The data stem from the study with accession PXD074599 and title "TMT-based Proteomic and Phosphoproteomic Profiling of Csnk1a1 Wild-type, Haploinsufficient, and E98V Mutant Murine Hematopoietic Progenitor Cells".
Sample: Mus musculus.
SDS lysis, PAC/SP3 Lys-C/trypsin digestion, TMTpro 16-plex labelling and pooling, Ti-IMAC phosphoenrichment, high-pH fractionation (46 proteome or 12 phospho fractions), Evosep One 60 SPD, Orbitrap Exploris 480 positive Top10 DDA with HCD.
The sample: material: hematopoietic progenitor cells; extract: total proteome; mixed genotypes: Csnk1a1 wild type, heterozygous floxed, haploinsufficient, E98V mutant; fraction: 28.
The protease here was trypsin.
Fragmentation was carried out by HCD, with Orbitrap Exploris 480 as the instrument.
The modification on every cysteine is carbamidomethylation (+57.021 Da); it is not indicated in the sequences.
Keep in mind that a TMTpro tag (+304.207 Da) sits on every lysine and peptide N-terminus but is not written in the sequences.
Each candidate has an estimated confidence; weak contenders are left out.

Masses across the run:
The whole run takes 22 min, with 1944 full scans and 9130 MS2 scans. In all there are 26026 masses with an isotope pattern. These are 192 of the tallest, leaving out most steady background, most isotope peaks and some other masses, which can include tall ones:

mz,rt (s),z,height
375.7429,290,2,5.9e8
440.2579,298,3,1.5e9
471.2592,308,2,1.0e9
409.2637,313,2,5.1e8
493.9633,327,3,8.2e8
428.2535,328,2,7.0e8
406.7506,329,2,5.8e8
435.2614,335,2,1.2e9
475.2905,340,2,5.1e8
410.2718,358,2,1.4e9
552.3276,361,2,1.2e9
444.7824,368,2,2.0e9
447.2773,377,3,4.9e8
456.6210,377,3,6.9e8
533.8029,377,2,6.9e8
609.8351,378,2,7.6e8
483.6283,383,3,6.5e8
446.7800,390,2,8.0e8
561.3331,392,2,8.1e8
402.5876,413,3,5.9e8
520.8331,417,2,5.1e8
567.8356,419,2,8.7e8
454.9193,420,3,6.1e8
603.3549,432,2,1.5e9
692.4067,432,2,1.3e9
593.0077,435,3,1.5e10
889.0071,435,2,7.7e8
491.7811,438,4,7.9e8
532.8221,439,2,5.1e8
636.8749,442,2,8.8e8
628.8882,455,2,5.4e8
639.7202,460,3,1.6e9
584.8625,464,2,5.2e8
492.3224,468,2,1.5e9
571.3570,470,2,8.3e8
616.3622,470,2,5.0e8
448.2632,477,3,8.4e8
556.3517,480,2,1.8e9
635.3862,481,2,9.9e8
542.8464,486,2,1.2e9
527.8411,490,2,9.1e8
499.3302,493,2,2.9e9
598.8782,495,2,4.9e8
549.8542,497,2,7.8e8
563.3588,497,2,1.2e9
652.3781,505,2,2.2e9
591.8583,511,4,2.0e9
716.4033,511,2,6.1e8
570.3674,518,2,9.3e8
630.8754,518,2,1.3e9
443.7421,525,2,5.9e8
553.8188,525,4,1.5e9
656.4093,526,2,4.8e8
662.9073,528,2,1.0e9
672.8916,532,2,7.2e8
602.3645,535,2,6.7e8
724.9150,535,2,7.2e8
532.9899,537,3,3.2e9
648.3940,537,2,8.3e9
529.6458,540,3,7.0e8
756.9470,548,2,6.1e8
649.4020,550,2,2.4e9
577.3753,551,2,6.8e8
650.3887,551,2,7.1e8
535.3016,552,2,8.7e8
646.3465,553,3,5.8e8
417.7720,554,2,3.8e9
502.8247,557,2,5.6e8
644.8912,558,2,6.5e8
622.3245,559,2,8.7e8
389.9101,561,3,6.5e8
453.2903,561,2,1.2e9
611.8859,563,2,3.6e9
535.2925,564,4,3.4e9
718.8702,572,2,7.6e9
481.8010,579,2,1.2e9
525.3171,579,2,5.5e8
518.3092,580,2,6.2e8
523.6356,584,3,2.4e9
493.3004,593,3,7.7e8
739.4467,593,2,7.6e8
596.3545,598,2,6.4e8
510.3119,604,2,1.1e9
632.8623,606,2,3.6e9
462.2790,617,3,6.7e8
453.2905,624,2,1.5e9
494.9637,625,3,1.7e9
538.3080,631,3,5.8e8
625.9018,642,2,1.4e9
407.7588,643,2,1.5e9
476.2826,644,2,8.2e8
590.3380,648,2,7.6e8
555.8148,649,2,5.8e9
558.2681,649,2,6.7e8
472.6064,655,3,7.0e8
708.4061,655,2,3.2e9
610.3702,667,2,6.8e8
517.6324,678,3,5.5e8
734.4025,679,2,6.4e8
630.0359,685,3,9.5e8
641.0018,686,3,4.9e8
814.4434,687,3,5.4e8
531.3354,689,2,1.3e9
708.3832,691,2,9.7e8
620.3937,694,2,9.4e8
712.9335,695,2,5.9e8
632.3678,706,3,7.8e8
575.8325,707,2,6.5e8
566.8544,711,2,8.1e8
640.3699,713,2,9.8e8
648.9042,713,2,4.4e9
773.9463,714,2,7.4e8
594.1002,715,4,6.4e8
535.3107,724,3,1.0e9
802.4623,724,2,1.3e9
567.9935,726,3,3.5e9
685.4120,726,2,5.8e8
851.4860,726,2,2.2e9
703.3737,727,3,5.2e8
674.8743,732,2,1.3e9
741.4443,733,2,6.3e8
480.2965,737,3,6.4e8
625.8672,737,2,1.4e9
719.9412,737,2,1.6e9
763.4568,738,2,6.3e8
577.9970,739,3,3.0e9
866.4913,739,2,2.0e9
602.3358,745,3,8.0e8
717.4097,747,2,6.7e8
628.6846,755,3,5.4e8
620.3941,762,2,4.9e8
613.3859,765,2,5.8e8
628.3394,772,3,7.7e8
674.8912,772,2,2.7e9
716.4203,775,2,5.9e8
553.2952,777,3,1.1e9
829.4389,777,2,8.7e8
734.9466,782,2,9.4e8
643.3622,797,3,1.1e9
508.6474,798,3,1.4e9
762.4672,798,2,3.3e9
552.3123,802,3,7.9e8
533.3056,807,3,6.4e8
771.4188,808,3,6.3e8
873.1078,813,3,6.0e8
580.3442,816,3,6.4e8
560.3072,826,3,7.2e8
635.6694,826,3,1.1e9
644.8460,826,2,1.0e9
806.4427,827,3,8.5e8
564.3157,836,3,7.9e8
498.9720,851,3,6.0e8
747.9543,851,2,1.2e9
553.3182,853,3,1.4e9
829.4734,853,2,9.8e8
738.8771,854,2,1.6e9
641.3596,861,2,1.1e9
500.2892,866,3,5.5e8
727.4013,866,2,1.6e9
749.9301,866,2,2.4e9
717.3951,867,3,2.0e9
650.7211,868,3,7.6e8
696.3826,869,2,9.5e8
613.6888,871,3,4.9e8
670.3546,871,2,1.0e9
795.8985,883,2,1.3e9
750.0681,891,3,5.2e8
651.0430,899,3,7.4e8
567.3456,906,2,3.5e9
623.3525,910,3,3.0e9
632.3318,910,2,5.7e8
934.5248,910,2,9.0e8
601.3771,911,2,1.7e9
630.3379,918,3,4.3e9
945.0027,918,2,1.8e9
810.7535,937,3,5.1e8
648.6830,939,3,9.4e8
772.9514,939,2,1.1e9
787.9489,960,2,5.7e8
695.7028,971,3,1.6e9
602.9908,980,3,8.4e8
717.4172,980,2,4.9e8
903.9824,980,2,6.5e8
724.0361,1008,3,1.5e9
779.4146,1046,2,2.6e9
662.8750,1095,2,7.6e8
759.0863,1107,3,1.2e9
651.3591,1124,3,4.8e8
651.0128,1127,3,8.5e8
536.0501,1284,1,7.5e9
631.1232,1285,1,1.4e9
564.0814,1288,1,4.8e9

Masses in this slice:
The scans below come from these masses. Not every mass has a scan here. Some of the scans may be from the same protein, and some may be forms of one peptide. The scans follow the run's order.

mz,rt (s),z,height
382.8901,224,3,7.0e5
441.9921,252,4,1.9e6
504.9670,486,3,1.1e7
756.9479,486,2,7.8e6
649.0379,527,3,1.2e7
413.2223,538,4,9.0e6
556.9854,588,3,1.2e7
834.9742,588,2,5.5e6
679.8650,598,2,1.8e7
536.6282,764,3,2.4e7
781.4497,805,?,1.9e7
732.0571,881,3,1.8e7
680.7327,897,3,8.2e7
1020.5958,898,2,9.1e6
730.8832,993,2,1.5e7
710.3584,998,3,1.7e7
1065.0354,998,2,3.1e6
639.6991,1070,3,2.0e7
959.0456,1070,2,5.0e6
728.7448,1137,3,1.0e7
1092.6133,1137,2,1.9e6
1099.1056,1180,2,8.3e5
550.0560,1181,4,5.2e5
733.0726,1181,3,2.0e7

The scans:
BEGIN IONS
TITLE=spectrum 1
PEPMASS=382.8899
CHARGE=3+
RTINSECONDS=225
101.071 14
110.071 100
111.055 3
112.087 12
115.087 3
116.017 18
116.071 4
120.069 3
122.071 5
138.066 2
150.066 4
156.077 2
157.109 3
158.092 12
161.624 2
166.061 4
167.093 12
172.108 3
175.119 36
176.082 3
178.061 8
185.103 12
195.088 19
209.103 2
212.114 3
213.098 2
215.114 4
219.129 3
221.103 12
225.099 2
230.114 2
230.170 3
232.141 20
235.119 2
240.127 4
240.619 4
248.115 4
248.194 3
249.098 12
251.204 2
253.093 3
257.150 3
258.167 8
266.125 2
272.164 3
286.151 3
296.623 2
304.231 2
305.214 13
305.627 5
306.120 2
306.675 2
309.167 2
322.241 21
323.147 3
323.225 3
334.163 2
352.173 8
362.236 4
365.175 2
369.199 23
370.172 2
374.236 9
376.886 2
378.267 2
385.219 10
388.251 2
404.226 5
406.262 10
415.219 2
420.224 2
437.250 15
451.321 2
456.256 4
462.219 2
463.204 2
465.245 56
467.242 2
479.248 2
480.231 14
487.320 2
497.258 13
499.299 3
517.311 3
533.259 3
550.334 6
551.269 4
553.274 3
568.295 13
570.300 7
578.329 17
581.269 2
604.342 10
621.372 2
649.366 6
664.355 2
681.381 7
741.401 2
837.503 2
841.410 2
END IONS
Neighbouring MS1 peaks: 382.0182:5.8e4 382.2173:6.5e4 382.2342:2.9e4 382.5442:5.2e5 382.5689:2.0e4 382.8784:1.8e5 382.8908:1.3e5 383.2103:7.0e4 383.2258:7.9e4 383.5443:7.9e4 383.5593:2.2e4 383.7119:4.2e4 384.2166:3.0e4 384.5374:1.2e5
Fragment assignments: 101.071 = immonium Q; 110.071 = immonium H; 112.087 = immonium R-NH3; 157.109 = y1-H2O; 158.092 = y1-NH3; 175.119 = y1; 272.164 = b2^2; 286.151 = y2-NH3; 305.214 = intact tag; 306.675 = b3-H2O^2; 376.886 = precursor-H2O^3; 378.267 = a1; 404.226 = y3; 406.262 = b1; 499.299 = y4-H2O; 517.311 = y4; 604.342 = y5; 741.401 = y6
Likeliest peptide: THSLTQR
Probability: 0.70
Competing matches: none of these, probability 0.30

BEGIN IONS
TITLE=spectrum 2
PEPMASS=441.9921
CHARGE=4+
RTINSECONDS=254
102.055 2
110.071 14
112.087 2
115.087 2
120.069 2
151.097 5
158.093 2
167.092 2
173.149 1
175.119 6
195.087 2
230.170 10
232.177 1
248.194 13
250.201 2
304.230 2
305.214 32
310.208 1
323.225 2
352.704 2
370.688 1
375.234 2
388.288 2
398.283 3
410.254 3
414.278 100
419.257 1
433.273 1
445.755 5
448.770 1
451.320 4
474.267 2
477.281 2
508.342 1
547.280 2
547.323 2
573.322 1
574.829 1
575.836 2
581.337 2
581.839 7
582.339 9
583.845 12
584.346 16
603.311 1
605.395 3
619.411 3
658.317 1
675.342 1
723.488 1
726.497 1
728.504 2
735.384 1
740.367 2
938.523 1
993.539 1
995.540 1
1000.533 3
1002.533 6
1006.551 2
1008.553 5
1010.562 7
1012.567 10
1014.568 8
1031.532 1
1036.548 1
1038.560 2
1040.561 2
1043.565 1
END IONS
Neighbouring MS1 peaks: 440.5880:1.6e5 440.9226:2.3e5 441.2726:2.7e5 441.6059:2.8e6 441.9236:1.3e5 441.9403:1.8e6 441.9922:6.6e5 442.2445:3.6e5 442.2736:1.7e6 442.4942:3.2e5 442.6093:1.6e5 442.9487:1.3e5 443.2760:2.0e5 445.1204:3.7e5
Fragment assignments: no assignments
Likeliest peptide: no confident match

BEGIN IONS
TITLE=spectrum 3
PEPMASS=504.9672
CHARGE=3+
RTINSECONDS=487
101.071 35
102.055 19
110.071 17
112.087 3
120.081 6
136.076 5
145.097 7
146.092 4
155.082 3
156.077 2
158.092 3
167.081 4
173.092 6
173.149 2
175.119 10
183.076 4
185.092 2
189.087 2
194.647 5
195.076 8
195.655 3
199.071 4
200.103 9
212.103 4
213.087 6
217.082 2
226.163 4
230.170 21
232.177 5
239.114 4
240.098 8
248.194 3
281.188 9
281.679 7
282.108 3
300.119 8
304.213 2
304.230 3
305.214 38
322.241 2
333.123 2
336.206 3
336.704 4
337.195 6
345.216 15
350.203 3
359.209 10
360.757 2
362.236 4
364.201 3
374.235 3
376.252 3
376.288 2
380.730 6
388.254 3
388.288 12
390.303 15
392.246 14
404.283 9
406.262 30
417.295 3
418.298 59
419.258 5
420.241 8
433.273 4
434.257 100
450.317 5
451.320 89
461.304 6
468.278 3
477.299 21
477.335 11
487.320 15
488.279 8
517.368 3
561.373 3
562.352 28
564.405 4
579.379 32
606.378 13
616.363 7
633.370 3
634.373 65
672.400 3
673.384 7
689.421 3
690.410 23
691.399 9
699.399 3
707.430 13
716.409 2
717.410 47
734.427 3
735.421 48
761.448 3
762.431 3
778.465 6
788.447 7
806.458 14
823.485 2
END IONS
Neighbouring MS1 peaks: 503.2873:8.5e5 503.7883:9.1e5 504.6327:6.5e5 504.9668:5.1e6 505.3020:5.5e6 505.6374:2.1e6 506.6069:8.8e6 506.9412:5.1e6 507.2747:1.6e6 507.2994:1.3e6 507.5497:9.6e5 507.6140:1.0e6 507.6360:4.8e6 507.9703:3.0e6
Fragment assignments: 101.071 = immonium Q; 102.055 = immonium E; 145.097 = int(TA-CO); 155.082 = int(TA-H2O); 173.092 = int(TA); 189.087 = int(SE-CO); 199.071 = int(SE-H2O); 200.103 = int(AQ); 217.082 = int(SE); 226.163 = y1^2; 281.679 = y2-NH3^2; 305.214 = intact tag; 390.303 = a1; 418.298 = b1; 451.320 = y1; 477.335 = a2; 487.320 = b2-H2O; 562.352 = y2-NH3; 579.379 = y2; 606.378 = a3; 616.363 = b3-H2O; 634.373 = b3; 690.410 = y3-NH3; 707.430 = a4; 717.410 = b4-H2O; 735.421 = b4; 761.448 = y4-NH3; 778.465 = a5; 788.447 = b5-H2O; 806.458 = b5
Likeliest peptide: ISETAQQK
Probability: 0.99
Competing matches: nothing close

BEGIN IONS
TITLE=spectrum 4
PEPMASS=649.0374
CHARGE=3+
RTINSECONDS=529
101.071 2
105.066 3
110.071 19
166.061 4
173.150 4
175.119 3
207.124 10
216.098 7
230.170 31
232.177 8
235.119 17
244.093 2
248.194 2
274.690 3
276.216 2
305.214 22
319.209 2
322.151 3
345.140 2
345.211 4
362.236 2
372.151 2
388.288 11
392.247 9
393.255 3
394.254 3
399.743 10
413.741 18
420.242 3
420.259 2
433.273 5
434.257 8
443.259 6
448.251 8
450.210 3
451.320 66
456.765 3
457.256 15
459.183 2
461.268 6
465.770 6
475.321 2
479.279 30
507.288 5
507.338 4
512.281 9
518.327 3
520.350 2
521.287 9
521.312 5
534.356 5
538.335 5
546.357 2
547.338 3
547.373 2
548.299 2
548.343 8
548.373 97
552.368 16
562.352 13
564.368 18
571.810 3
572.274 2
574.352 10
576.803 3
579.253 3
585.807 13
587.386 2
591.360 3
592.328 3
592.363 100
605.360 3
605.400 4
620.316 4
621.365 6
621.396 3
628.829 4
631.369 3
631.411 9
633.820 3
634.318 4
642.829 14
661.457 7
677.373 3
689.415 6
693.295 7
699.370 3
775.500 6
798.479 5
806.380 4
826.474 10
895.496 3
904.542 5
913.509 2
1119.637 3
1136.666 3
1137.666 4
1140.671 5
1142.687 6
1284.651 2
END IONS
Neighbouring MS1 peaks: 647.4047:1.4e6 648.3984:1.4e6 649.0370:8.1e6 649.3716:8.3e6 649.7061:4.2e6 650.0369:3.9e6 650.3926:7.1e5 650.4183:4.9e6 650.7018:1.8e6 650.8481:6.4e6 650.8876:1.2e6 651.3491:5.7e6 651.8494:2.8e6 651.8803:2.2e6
Fragment assignments: 101.071 = immonium Q; 110.071 = immonium H; 207.124 = int(PH-CO); 216.098 = int(SQ); 235.119 = int(PH); 244.093 = int(EN); 274.690 = y2^2; 305.214 = intact tag; 322.151 = int(PHS); 345.140 = int(SQE); 372.151 = int(QEN); 392.247 = b1; 413.741 = b5^2; 448.251 = b6-H2O^2; 450.210 = int(PHSQ); 451.320 = y1; 457.256 = b6^2; 459.183 = int(SQEN); 461.268 = b2-H2O; 479.279 = b2; 512.281 = b7-H2O^2; 521.287 = b7^2; 548.373 = y2; 564.368 = a3; 574.352 = b3-H2O; 576.803 = b8-H2O^2; 579.253 = int(PHSQE); 585.807 = b8^2; 592.363 = b3; 633.820 = b9-H2O^2; 634.318 = b9-NH3^2; 642.829 = b9^2; 661.457 = y3; 677.373 = y9^2; 689.415 = b4; 693.295 = int(PHSQEN); 699.370 = b10^2; 775.500 = y4; 798.479 = a5; 826.474 = b5; 895.496 = b6-H2O; 904.542 = y5; 913.509 = b6; 1119.637 = y7; 1284.651 = b9
Likeliest peptide: SSLPHSQENLPK
Probability: 0.99
Competing matches: nothing close

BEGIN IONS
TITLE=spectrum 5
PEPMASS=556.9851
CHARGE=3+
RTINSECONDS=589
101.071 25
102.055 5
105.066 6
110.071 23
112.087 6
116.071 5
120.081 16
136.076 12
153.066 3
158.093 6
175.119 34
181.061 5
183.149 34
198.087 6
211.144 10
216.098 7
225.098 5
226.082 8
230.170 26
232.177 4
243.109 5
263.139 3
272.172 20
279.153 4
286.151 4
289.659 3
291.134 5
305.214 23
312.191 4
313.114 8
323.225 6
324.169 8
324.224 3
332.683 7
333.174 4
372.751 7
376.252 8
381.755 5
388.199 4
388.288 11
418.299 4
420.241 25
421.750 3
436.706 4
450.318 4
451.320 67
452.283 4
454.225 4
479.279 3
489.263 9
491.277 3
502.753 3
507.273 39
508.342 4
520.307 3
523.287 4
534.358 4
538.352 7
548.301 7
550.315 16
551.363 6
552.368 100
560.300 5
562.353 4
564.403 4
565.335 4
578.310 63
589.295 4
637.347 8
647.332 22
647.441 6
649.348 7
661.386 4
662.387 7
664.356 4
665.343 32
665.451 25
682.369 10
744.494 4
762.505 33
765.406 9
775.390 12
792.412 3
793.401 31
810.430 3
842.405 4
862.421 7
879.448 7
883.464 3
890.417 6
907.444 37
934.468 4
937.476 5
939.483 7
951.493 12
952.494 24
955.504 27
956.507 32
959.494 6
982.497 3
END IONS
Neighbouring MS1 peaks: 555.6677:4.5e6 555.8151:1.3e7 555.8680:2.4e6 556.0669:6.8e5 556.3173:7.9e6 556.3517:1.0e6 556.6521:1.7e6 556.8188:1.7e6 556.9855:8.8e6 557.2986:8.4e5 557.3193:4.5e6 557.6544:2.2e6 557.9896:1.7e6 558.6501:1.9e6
Fragment assignments: 101.071 = immonium Q; 183.149 = int(PL-CO); 198.087 = int(SQ-H2O); 211.144 = int(PL); 216.098 = int(SQ); 243.109 = int(QN); 305.214 = intact tag; 312.191 = int(PLT); 324.224 = y3-H2O^2; 372.751 = y4-H2O^2; 381.755 = y4^2; 420.241 = b1; 451.320 = y1; 479.279 = a2; 489.263 = b2-H2O; 507.273 = b2; 534.358 = y2-H2O; 550.315 = a3; 552.368 = y2; 560.300 = b3-H2O; 578.310 = b3; 637.347 = a4; 647.332 = b4-H2O; 647.441 = y3-H2O; 665.343 = b4; 665.451 = y3; 744.494 = y4-H2O; 762.505 = y4; 765.406 = a5; 775.390 = b5-H2O; 793.401 = b5; 879.448 = a6; 890.417 = b6-NH3; 907.444 = b6
Likeliest peptide: DSASQNPLTK
Probability: 0.99
Competing matches: nothing close

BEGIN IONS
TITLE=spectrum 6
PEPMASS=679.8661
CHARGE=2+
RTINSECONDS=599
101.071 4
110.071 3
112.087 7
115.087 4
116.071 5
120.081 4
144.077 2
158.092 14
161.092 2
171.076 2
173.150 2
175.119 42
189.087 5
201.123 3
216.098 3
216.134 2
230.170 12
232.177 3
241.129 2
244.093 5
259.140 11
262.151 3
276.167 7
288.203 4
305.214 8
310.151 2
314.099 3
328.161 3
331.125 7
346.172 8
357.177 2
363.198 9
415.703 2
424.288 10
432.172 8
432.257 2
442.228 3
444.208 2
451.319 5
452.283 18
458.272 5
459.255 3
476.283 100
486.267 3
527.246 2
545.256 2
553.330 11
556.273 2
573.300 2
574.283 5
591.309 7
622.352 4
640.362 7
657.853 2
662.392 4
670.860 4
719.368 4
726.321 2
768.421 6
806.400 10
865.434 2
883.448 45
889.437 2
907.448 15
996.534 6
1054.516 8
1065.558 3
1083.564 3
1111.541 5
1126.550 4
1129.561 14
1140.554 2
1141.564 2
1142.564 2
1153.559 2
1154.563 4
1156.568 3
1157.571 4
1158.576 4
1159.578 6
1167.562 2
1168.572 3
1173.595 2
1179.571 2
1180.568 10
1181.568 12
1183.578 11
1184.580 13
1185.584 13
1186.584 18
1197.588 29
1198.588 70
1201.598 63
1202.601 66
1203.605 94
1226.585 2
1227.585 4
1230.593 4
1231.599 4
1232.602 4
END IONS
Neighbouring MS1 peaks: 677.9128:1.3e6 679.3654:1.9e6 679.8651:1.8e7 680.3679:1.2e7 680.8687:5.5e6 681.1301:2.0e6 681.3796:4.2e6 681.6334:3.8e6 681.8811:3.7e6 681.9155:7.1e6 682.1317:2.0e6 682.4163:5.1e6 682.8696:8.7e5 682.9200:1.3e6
Fragment assignments: 101.071 = immonium Q; 112.087 = immonium R-NH3; 120.081 = immonium F; 158.092 = y1-NH3; 175.119 = y1; 259.140 = y2-NH3; 276.167 = y2; 305.214 = intact tag; 331.125 = int(SQD); 346.172 = y3-NH3; 357.177 = int(QDL); 363.198 = y3; 424.288 = a1; 432.172 = int(TSQD); 444.208 = int(SQDL); 452.283 = b1; 458.272 = y4-H2O; 459.255 = y4-NH3; 476.283 = y4; 553.330 = b2; 573.300 = y5-H2O; 574.283 = y5-NH3; 591.309 = y5; 622.352 = b3-H2O; 640.362 = b3; 670.860 = precursor-H2O^2; 719.368 = y6; 768.421 = b4; 806.400 = y7; 865.434 = b5-H2O; 883.448 = b5; 889.437 = y8-H2O; 907.448 = y8; 996.534 = b6; 1065.558 = b7-H2O; 1083.564 = b7
Likeliest peptide: FTSQDLSTR
Probability: 0.99
Competing matches: nothing close

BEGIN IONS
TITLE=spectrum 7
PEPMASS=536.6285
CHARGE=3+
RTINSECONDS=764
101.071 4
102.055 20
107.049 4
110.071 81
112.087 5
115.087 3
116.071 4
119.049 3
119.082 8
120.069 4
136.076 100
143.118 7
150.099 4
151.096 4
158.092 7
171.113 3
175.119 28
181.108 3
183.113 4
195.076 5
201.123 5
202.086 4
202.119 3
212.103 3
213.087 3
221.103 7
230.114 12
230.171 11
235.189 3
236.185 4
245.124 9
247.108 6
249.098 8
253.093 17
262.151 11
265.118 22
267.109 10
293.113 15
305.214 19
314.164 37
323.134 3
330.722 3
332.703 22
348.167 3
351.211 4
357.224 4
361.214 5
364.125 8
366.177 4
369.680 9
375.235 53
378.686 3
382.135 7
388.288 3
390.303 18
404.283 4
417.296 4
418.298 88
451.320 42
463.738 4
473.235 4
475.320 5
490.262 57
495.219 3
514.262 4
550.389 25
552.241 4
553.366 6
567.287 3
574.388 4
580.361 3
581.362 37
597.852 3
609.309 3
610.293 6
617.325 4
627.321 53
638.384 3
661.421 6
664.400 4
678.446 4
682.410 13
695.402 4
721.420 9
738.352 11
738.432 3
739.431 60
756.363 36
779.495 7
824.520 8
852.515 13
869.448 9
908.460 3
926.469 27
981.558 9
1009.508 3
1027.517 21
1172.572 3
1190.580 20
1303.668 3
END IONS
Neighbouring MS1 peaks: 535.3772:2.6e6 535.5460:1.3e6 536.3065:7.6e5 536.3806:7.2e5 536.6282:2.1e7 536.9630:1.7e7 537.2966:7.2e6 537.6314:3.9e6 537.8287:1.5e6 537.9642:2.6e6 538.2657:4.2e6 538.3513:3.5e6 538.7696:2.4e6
Fragment assignments: 102.055 = immonium E; 110.071 = immonium H; 112.087 = immonium R-NH3; 136.076 = immonium Y; 143.118 = int(GL-CO); 158.092 = y1-NH3; 171.113 = int(GL); 175.119 = y1; 183.113 = int(LS-H2O); 201.123 = int(LS); 245.124 = y2-NH3; 247.108 = int(YT-H2O); 249.098 = int(EH-H2O); 253.093 = int(HD); 262.151 = y2; 265.118 = int(YT); 267.109 = int(EH); 305.214 = intact tag; 314.164 = y5^2; 357.224 = y3-H2O; 364.125 = int(EHD-H2O); 366.177 = int(HDL); 369.680 = y6-H2O^2; 375.235 = y3; 378.686 = y6^2; 382.135 = int(EHD); 390.303 = a1; 418.298 = b1; 463.738 = y8^2; 473.235 = y4-NH3; 490.262 = y4; 495.219 = int(LEHD); 514.262 = y9^2; 553.366 = a2; 581.362 = b2; 609.309 = y5-H2O; 610.293 = y5-NH3; 617.325 = b8^2; 627.321 = y5; 664.400 = b3-H2O; 682.410 = b3; 721.420 = b4-H2O; 738.352 = y6-H2O; 739.431 = b4; 756.363 = y6; 824.520 = a5; 852.515 = b5; 869.448 = y7; 908.460 = y8-H2O; 926.469 = y8; 981.558 = b6; 1009.508 = y9-H2O; 1027.517 = y9; 1172.572 = y10-H2O; 1190.580 = y10
Likeliest peptide: LYTGLEHDLSR
Probability: 0.99
Competing matches: nothing close

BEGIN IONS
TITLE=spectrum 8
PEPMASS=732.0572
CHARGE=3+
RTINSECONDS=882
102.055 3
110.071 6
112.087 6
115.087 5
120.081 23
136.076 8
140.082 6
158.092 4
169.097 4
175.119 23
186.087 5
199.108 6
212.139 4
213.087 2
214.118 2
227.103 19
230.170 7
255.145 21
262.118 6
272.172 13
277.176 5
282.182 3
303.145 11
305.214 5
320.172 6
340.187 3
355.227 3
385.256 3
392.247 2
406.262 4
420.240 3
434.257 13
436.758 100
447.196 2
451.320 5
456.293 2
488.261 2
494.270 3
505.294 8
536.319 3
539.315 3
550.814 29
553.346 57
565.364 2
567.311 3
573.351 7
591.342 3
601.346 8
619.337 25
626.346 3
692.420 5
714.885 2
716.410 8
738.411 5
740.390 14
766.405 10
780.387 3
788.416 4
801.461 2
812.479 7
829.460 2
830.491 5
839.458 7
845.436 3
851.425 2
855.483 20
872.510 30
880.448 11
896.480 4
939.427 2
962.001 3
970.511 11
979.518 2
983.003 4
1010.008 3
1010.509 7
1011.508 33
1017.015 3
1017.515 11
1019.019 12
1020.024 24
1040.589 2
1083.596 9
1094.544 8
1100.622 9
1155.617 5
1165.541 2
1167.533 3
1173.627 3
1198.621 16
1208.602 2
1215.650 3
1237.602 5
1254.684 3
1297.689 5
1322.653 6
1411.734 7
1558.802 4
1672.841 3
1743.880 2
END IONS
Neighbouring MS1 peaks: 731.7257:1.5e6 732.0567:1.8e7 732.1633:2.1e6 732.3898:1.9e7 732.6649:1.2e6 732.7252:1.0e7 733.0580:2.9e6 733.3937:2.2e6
Fragment assignments: 102.055 = immonium E; 112.087 = immonium R-NH3; 120.081 = immonium F; 136.076 = immonium Y; 158.092 = y1-NH3; 169.097 = int(PA); 175.119 = y1; 186.087 = int(AN); 214.118 = int(NV); 255.145 = y2-NH3; 262.118 = int(NF); 272.172 = y2; 277.176 = y5^2; 282.182 = int(PAL); 305.214 = intact tag; 320.172 = int(YR); 355.227 = y6^2; 385.256 = y3; 406.262 = a1; 434.257 = b1; 436.758 = y7^2; 447.196 = int(ANFN); 456.293 = y4; 488.261 = int(YRPA); 494.270 = y8^2; 505.294 = b2; 536.319 = y5-NH3; 550.814 = y9^2; 553.346 = y5; 591.342 = a3; 619.337 = b3; 692.420 = y6-NH3; 714.885 = y12^2; 738.411 = a4; 766.405 = b4; 788.416 = y13^2; 845.436 = y14^2; 855.483 = y7-NH3; 872.510 = y7; 880.448 = b5; 962.001 = b14^2; 970.511 = y8-NH3; 979.518 = b6; 1083.596 = y9-NH3; 1094.544 = b7; 1100.622 = y9; 1198.621 = y10-NH3; 1215.650 = y10; 1297.689 = y11-NH3; 1322.653 = b9; 1411.734 = y12-NH3; 1558.802 = y13-NH3; 1672.841 = y14-NH3; 1743.880 = y15-NH3
Likeliest peptide: EANFNVDLDYRPALPR
Probability: 0.99
Competing matches: nothing close

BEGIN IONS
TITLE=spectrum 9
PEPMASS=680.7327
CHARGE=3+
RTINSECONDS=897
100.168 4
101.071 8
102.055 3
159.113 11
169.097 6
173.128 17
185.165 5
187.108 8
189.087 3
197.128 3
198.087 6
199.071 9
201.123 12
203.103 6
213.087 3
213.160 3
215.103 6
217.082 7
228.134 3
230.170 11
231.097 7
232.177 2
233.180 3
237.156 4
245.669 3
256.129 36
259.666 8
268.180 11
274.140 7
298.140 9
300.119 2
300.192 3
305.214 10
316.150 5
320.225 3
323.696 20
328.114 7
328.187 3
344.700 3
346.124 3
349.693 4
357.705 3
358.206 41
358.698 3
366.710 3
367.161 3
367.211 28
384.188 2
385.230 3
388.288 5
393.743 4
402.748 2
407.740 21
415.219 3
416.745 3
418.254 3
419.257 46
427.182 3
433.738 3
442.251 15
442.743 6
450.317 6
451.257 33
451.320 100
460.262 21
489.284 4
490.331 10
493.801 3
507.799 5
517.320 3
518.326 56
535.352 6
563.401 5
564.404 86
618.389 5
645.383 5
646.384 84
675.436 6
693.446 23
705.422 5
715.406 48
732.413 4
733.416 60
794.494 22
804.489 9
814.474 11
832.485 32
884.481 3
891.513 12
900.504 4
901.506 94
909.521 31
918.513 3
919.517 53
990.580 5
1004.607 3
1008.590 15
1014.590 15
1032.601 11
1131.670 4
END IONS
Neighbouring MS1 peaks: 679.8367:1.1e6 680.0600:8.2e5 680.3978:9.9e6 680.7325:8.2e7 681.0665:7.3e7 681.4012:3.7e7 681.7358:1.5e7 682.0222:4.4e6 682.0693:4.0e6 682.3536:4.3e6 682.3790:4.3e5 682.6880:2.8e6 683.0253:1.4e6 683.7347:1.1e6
Fragment assignments: 101.071 = immonium Q; 102.055 = immonium E; 159.113 = int(SV-CO); 169.097 = int(SV-H2O); 173.128 = int(SI-CO); 185.165 = int(IV-CO); 187.108 = int(SV); 189.087 = int(DT-CO); 199.071 = int(DT-H2O); 201.123 = int(SI); 203.103 = int(TE-CO); 213.087 = int(TE-H2O); 213.160 = int(IV); 215.103 = int(VD); 217.082 = int(DT); 228.134 = int(VQ); 231.097 = int(TE); 256.129 = int(SVS-H2O); 274.140 = int(SVS); 298.140 = int(VDT-H2O); 300.192 = int(VSI); 305.214 = intact tag; 316.150 = int(VDT); 328.114 = int(DTE-H2O); 328.187 = int(IVD); 346.124 = int(DTE); 415.219 = int(SIVD); 419.257 = b1; 451.320 = y1; 490.331 = a2; 518.326 = b2; 564.404 = y2; 618.389 = a3; 645.383 = y9-H2O^2; 646.384 = b3; 675.436 = y3-H2O; 693.446 = y3; 705.422 = a4; 715.406 = b4-H2O; 733.416 = b4; 794.494 = y4; 804.489 = a5; 814.474 = b5-H2O; 832.485 = b5; 891.513 = y5-H2O; 901.506 = b6-H2O; 909.521 = y5; 919.517 = b6; 990.580 = y6-H2O; 1004.607 = a7; 1008.590 = y6; 1014.590 = b7-H2O; 1032.601 = b7; 1131.670 = b8
Likeliest peptide: NVQSVSIVDTELK
Probability: 0.99
Competing matches: nothing close

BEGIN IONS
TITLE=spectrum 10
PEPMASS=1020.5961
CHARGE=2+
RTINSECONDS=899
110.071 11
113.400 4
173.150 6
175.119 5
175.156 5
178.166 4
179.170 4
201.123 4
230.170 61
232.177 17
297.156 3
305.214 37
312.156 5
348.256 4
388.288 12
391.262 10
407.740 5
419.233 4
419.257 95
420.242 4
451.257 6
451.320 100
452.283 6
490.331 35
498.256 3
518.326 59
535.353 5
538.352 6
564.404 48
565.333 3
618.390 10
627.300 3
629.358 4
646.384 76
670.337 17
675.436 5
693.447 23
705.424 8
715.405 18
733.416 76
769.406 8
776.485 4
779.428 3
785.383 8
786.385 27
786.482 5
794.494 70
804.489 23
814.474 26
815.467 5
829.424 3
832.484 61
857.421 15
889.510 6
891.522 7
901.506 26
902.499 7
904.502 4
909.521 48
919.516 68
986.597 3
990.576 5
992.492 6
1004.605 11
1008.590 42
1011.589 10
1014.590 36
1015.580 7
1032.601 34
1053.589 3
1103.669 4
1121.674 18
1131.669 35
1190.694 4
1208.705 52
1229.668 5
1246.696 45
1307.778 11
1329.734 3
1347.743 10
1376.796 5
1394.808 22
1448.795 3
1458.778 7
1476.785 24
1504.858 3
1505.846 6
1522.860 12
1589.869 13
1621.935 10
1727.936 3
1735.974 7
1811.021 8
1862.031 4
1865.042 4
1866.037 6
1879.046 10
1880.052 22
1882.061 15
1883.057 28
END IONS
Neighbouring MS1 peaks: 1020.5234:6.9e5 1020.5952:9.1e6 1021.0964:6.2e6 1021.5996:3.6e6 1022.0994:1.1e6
Same neutral mass as scan 9, in a different charge state and at about the same time. Shared peaks include scan 9's b7, b8, y1, y2, y3, y4, y5 and y6.
Fragment assignments: 201.123 = int(SI); 305.214 = intact tag; 391.262 = a1; 419.257 = b1; 451.320 = y1; 490.331 = a2; 518.326 = b2; 564.404 = y2; 618.390 = a3; 629.358 = b3-NH3; 646.384 = b3; 675.436 = y3-H2O; 693.447 = y3; 705.424 = a4; 715.405 = b4-H2O; 733.416 = b4; 776.485 = y4-H2O; 794.494 = y4; 804.489 = a5; 814.474 = b5-H2O; 832.484 = b5; 891.522 = a6; 901.506 = b6-H2O; 902.499 = b6-NH3; 909.521 = y5; 919.516 = b6; 990.576 = y6-H2O; 1004.605 = a7; 1008.590 = y6; 1011.589 = precursor-H2O^2; 1014.590 = b7-H2O; 1015.580 = b7-NH3; 1032.601 = b7; 1103.669 = y7-H2O; 1121.674 = y7; 1131.669 = b8; 1190.694 = y8-H2O; 1208.705 = y8; 1229.668 = b9-NH3; 1246.696 = b9; 1307.778 = y9; 1329.734 = b10-H2O; 1347.743 = b10; 1376.796 = y10-H2O; 1394.808 = y10; 1448.795 = a11; 1458.778 = b11-H2O; 1476.785 = b11; 1504.858 = y11-H2O; 1505.846 = y11-NH3; 1522.860 = y11; 1589.869 = b12; 1621.935 = y12
Likeliest peptide: NVQSVSIVDTELK
Probability: 0.99
Competing matches: nothing close

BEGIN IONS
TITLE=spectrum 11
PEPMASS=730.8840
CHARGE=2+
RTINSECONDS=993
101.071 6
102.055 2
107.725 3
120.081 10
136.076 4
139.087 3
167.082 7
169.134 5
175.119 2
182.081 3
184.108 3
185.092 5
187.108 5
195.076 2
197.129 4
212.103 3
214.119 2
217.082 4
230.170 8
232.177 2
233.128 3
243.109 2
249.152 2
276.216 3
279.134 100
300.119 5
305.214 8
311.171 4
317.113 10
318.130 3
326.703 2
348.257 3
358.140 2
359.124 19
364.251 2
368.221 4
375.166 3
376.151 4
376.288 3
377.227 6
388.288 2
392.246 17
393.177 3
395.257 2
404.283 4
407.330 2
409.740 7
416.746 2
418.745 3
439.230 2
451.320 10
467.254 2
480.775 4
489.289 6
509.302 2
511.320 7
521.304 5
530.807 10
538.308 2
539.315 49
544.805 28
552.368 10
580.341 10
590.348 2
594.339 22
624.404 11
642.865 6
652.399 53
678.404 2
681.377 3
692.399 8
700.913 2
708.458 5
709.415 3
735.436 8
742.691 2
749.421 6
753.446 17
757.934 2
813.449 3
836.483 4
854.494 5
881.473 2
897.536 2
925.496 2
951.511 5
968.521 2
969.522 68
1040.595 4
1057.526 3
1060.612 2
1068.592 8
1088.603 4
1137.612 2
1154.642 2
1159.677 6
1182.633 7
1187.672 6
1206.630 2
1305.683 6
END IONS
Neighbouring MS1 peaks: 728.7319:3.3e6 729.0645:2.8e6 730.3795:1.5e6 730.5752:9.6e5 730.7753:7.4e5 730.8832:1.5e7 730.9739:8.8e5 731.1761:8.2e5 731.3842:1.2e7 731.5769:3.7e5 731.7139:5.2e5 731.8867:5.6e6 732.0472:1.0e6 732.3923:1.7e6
Fragment assignments: 120.081 = immonium F; 136.076 = immonium Y; 182.081 = y1; 184.108 = int(NP-CO); 212.103 = int(NP); 214.119 = int(VN); 217.082 = int(TD); 279.134 = y2; 300.119 = int(TTD-H2O); 305.214 = intact tag; 311.171 = int(VNP); 318.130 = int(TTD); 364.251 = a1; 375.166 = y3-H2O; 376.151 = y3-NH3; 392.246 = b1; 393.177 = y3; 511.320 = a2; 521.304 = b2-H2O; 539.315 = b2; 624.404 = a3; 652.399 = b3; 735.436 = b4-H2O; 753.446 = b4; 836.483 = b5-H2O; 854.494 = b5; 951.511 = b6-H2O; 969.522 = b6; 1040.595 = a7; 1068.592 = b7; 1154.642 = a8; 1182.633 = b8
Likeliest peptide: SFITTDVNPY
Probability: 0.99
Competing matches: nothing close

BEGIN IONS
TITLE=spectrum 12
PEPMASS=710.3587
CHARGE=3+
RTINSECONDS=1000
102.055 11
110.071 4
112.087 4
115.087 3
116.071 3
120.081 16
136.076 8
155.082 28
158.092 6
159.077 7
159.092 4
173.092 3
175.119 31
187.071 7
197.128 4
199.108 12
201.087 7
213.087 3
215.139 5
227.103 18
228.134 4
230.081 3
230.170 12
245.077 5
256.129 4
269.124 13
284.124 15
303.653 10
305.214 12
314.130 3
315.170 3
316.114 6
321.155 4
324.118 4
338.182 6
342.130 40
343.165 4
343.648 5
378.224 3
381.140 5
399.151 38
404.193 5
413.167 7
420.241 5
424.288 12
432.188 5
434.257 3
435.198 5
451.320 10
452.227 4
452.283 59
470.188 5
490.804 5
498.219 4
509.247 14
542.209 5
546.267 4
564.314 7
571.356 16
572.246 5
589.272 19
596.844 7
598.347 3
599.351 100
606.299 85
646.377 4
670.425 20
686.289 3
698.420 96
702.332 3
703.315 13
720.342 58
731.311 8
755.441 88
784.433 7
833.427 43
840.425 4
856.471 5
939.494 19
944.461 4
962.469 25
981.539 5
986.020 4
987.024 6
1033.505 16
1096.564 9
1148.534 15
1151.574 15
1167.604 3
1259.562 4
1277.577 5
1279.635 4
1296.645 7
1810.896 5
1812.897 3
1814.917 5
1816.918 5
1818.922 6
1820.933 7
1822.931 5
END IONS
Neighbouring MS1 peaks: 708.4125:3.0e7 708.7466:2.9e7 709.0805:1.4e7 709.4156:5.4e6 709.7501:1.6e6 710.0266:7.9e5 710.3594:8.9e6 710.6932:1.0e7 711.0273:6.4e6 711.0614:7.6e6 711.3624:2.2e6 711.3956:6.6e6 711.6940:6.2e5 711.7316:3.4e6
Fragment assignments: 102.055 = immonium E; 112.087 = immonium R-NH3; 120.081 = immonium F; 136.076 = immonium Y; 155.082 = int(GP); 158.092 = y1-NH3; 159.077 = int(DA-CO); 173.092 = int(AE-CO); 175.119 = y1; 187.071 = int(DA); 199.108 = int(PE-CO); 201.087 = int(AE); 227.103 = int(PE); 228.134 = int(IN); 245.077 = int(ED); 269.124 = int(NPG); 284.124 = int(GPE); 303.653 = y5^2; 305.214 = intact tag; 316.114 = int(EDA); 321.155 = y2-NH3; 324.118 = int(PED-H2O); 338.182 = y2; 342.130 = int(PED); 399.151 = int(GPED); 413.167 = int(PEDA); 424.288 = a1; 432.188 = int(PGNY); 435.198 = y3-NH3; 452.227 = y3; 452.283 = b1; 509.247 = y4; 542.209 = int(PEDAE); 571.356 = a2; 589.272 = y5-NH3; 599.351 = b2; 606.299 = y5; 670.425 = a3; 698.420 = b3; 703.315 = y6-NH3; 720.342 = y6; 755.441 = b4; 833.427 = y7; 944.461 = y8-H2O; 962.469 = y8; 981.539 = b6; 1033.505 = y9; 1096.564 = b7; 1148.534 = y10; 1167.604 = b8; 1259.562 = y11-H2O; 1277.577 = y11; 1296.645 = b9
Likeliest peptide: FFVGPEDAEINPGNYR
Probability: 0.99
Competing matches: nothing close

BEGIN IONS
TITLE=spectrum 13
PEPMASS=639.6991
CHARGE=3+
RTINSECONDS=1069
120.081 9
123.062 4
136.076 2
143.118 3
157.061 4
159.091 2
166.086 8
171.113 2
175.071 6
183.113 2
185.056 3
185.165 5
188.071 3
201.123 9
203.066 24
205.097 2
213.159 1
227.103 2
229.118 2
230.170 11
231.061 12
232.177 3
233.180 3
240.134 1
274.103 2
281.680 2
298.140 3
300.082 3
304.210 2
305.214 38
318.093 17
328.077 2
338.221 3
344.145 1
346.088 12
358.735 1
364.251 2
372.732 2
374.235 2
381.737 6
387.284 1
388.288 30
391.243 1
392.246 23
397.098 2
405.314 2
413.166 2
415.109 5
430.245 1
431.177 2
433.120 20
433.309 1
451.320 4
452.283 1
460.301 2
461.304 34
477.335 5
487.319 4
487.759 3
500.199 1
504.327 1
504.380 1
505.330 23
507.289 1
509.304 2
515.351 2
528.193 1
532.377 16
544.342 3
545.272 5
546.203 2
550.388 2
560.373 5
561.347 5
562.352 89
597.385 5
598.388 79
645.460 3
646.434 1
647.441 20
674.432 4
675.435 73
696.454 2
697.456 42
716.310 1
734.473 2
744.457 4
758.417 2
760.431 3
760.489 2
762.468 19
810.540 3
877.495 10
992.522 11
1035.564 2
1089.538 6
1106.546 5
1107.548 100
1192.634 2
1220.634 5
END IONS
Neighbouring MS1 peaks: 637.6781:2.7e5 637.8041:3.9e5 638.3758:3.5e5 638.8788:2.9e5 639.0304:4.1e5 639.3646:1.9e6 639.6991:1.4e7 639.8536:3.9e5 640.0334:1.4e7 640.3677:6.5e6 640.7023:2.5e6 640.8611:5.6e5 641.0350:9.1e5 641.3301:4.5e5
Fragment assignments: 120.081 = immonium F; 143.118 = int(LG-CO); 166.086 = y1; 171.113 = int(LG); 175.071 = int(SD-CO); 183.113 = int(LS-H2O); 185.056 = int(SD-H2O); 185.165 = int(IV-CO); 201.123 = int(LS); 203.066 = int(SD); 213.159 = int(IV); 229.118 = int(DI); 231.061 = int(DD); 300.082 = int(SDD-H2O); 305.214 = intact tag; 318.093 = int(SDD); 344.145 = int(DDI); 346.088 = int(DDD); 364.251 = a1; 392.246 = b1; 431.177 = int(LSDD); 433.120 = int(SDDD); 477.335 = a2; 487.319 = b2-H2O; 504.380 = int(VK-CO); 505.330 = b2; 532.377 = int(VK); 544.342 = b3-H2O; 562.352 = b3; 598.388 = y2; 645.460 = int(IVK); 647.441 = a4; 675.435 = b4; 697.456 = y3; 734.473 = a5; 744.457 = b5-H2O; 760.489 = int(DIVK); 762.468 = b5; 810.540 = y4; 877.495 = b6; 992.522 = b7; 1089.538 = b8-H2O; 1107.548 = b8; 1192.634 = a9; 1220.634 = b9
Likeliest peptide: SLGLSDDDIVKF
Probability: 0.99
Competing matches: nothing close

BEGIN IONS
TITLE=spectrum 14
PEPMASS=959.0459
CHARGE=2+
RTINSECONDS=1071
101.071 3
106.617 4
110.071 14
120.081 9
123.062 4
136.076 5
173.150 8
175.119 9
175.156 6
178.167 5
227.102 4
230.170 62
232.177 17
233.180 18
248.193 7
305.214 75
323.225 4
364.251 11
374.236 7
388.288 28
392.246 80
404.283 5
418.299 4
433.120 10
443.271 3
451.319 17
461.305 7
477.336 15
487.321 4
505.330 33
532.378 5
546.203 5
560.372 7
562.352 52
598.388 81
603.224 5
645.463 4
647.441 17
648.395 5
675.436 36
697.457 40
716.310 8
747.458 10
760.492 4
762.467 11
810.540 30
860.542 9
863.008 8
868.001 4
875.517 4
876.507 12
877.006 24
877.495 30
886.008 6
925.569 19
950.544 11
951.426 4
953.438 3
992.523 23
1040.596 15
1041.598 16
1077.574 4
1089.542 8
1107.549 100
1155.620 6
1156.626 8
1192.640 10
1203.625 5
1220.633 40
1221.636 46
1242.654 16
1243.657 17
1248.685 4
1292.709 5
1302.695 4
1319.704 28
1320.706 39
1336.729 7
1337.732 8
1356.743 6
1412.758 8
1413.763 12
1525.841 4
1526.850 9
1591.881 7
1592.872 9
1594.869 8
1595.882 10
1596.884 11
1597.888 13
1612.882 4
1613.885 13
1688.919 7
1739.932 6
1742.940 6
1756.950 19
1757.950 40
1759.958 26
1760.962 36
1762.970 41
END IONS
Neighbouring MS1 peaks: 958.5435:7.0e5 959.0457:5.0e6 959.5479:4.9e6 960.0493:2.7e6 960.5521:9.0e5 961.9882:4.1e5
Same neutral mass as scan 13, at another charge and at about the same time. The peaks in common include scan 13's b5, b6, b7, b8, b9, y2, y3 and y4.
Fragment assignments: 120.081 = immonium F; 305.214 = intact tag; 364.251 = a1; 392.246 = b1; 433.120 = int(SDDD); 477.336 = a2; 487.321 = b2-H2O; 505.330 = b2; 532.378 = int(VK); 562.352 = b3; 598.388 = y2; 645.463 = int(IVK); 647.441 = a4; 675.436 = b4; 697.457 = y3; 760.492 = int(DIVK); 762.467 = b5; 810.540 = y4; 876.507 = b11^2; 877.006 = b11^2+i; 877.495 = b6; 925.569 = y5; 992.523 = b7; 1040.596 = y6; 1041.598 = y6+i; 1089.542 = b8-H2O; 1107.549 = b8; 1155.620 = y7; 1192.640 = a9; 1220.633 = b9; 1221.636 = b9+i; 1242.654 = y8; 1243.657 = y8+i; 1319.704 = b10; 1320.706 = b10+i; 1337.732 = y9-H2O; 1412.758 = y10; 1413.763 = y10+i; 1525.841 = y11
Likeliest peptide: SLGLSDDDIVKF
Probability: 0.99
Competing matches: nothing close

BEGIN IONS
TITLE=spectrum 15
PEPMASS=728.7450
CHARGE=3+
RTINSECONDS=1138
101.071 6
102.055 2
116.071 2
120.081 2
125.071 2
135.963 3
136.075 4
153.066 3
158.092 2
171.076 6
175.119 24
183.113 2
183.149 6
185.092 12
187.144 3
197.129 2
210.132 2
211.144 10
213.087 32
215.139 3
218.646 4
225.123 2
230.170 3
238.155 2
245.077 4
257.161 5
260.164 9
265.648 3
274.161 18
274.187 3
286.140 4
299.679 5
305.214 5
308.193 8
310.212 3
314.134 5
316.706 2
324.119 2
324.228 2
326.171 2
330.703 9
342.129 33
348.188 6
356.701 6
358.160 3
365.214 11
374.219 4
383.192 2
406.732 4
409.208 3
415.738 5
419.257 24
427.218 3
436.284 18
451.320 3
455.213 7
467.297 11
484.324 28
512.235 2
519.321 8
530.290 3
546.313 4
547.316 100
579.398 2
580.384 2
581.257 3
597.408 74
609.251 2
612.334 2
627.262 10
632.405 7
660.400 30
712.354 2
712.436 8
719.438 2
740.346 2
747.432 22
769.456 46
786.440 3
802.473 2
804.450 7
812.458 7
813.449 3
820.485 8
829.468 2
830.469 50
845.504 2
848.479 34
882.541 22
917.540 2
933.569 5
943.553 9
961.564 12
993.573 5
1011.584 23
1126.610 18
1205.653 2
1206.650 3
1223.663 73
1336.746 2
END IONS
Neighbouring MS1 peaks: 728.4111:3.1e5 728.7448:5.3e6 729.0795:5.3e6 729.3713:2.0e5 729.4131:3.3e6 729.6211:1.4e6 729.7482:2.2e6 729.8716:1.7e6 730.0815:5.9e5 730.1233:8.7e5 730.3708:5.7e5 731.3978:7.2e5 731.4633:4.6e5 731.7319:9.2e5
Fragment assignments: 101.071 = immonium Q; 102.055 = immonium E; 158.092 = y1-NH3; 175.119 = y1; 183.149 = int(LP-CO); 185.092 = int(PD-CO); 187.144 = int(TL-CO); 197.129 = int(TL-H2O); 211.144 = int(LP); 213.087 = int(PD); 215.139 = int(TL); 245.077 = int(DE); 257.161 = y2-NH3; 274.187 = y2; 286.140 = int(LGD); 305.214 = intact tag; 310.212 = int(PLV); 324.119 = int(PDE-H2O); 324.228 = int(LPL); 326.171 = int(LPD); 342.129 = int(PDE); 358.160 = int(DEL); 383.192 = int(GDLP); 419.257 = b1; 427.218 = int(TLPD); 455.213 = int(LPDE); 467.297 = y4-NH3; 484.324 = y4; 512.235 = int(PDELG); 519.321 = a2; 530.290 = b2-NH3; 547.316 = b2; 580.384 = y5-NH3; 597.408 = y5; 612.334 = y11^2; 627.262 = int(PDELGD); 632.405 = a3; 660.400 = b3; 712.436 = y6; 719.438 = a4; 747.432 = b4; 769.456 = y7; 820.485 = a5; 830.469 = b5-H2O; 848.479 = b5; 882.541 = y8; 933.569 = a6; 943.553 = b6-H2O; 961.564 = b6; 993.573 = y9-H2O; 1011.584 = y9; 1126.610 = y10; 1205.653 = y11-H2O; 1206.650 = y11-H2O+i; 1223.663 = y11; 1336.746 = y12
Likeliest peptide: NQLSTLPDELGDLPLVR
Probability: 0.99
Competing matches: nothing close

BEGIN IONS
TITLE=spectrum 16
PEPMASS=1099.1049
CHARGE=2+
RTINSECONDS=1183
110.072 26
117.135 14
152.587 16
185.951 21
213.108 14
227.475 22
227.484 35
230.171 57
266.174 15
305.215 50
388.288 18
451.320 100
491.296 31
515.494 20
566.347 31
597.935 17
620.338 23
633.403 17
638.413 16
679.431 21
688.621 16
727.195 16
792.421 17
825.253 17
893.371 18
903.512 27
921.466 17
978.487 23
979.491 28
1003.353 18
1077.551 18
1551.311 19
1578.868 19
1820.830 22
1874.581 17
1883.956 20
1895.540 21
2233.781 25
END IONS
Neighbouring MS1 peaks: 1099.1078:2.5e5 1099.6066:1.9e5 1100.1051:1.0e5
Fragment assignments: 305.215 = intact tag; 451.320 = y1; 491.296 = b1; 566.347 = y2; 620.338 = b2; 679.431 = y3; 792.421 = b4; 921.466 = b5; 978.487 = b6; 979.491 = b6+i; 1077.551 = b7
Likeliest peptide: WETAEGVLQEALDK
Probability: 0.99
Competing matches: nothing close

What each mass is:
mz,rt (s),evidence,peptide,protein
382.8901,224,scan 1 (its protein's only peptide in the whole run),THSLTQR (uncertain),"Atxn7, if the peptide is right (rests on one peptide)"
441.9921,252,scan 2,not assigned,-
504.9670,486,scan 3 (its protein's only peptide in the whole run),ISETAQQK,Taf4 (rests on one peptide)
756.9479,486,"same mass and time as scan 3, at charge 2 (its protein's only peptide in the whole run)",ISETAQQK,Taf4 (rests on one peptide)
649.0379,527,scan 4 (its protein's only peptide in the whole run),SSLPHSQENLPK,Irf3 (rests on one peptide)
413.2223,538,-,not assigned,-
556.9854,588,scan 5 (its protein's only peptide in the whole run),DSASQNPLTK,Itgam (rests on one peptide)
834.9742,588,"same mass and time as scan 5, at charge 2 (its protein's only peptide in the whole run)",DSASQNPLTK,Itgam (rests on one peptide)
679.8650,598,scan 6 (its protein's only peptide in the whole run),FTSQDLSTR,Wdr89 (rests on one peptide)
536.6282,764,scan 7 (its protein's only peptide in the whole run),LYTGLEHDLSR,Psme4 (rests on one peptide)
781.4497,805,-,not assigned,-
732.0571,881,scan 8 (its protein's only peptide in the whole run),EANFNVDLDYRPALPR,Ubash3a (rests on one peptide)
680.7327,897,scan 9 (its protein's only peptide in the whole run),NVQSVSIVDTELK,Trip13 (rests on one peptide)
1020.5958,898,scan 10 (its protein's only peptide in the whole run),NVQSVSIVDTELK,Trip13 (rests on one peptide)
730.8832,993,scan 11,SFITTDVNPY,Lars1
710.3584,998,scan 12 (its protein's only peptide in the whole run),FFVGPEDAEINPGNYR,Ppip5k2 (rests on one peptide)
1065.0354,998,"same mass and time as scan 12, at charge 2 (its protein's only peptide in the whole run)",FFVGPEDAEINPGNYR,Ppip5k2 (rests on one peptide)
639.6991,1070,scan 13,SLGLSDDDIVKF,Lars1
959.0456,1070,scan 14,SLGLSDDDIVKF,Lars1
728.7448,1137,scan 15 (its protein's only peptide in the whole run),NQLSTLPDELGDLPLVR,Lrch4 (rests on one peptide)
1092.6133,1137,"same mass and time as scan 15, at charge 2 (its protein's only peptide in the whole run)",NQLSTLPDELGDLPLVR,Lrch4 (rests on one peptide)
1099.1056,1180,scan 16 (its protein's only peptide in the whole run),WETAEGVLQEALDK,Cope (rests on one peptide)
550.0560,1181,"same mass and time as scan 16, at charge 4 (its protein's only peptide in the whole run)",WETAEGVLQEALDK,Cope (rests on one peptide)
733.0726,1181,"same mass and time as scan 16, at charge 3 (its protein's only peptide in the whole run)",WETAEGVLQEALDK,Cope (rests on one peptide)

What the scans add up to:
- Scans 11, 13 and 14: 2 peptides of Leucine--tRNA ligase, cytoplasmic (Lars1, Q8BMJ2). These scans cover residues 165-176 and 206-215 of its 1178 residues.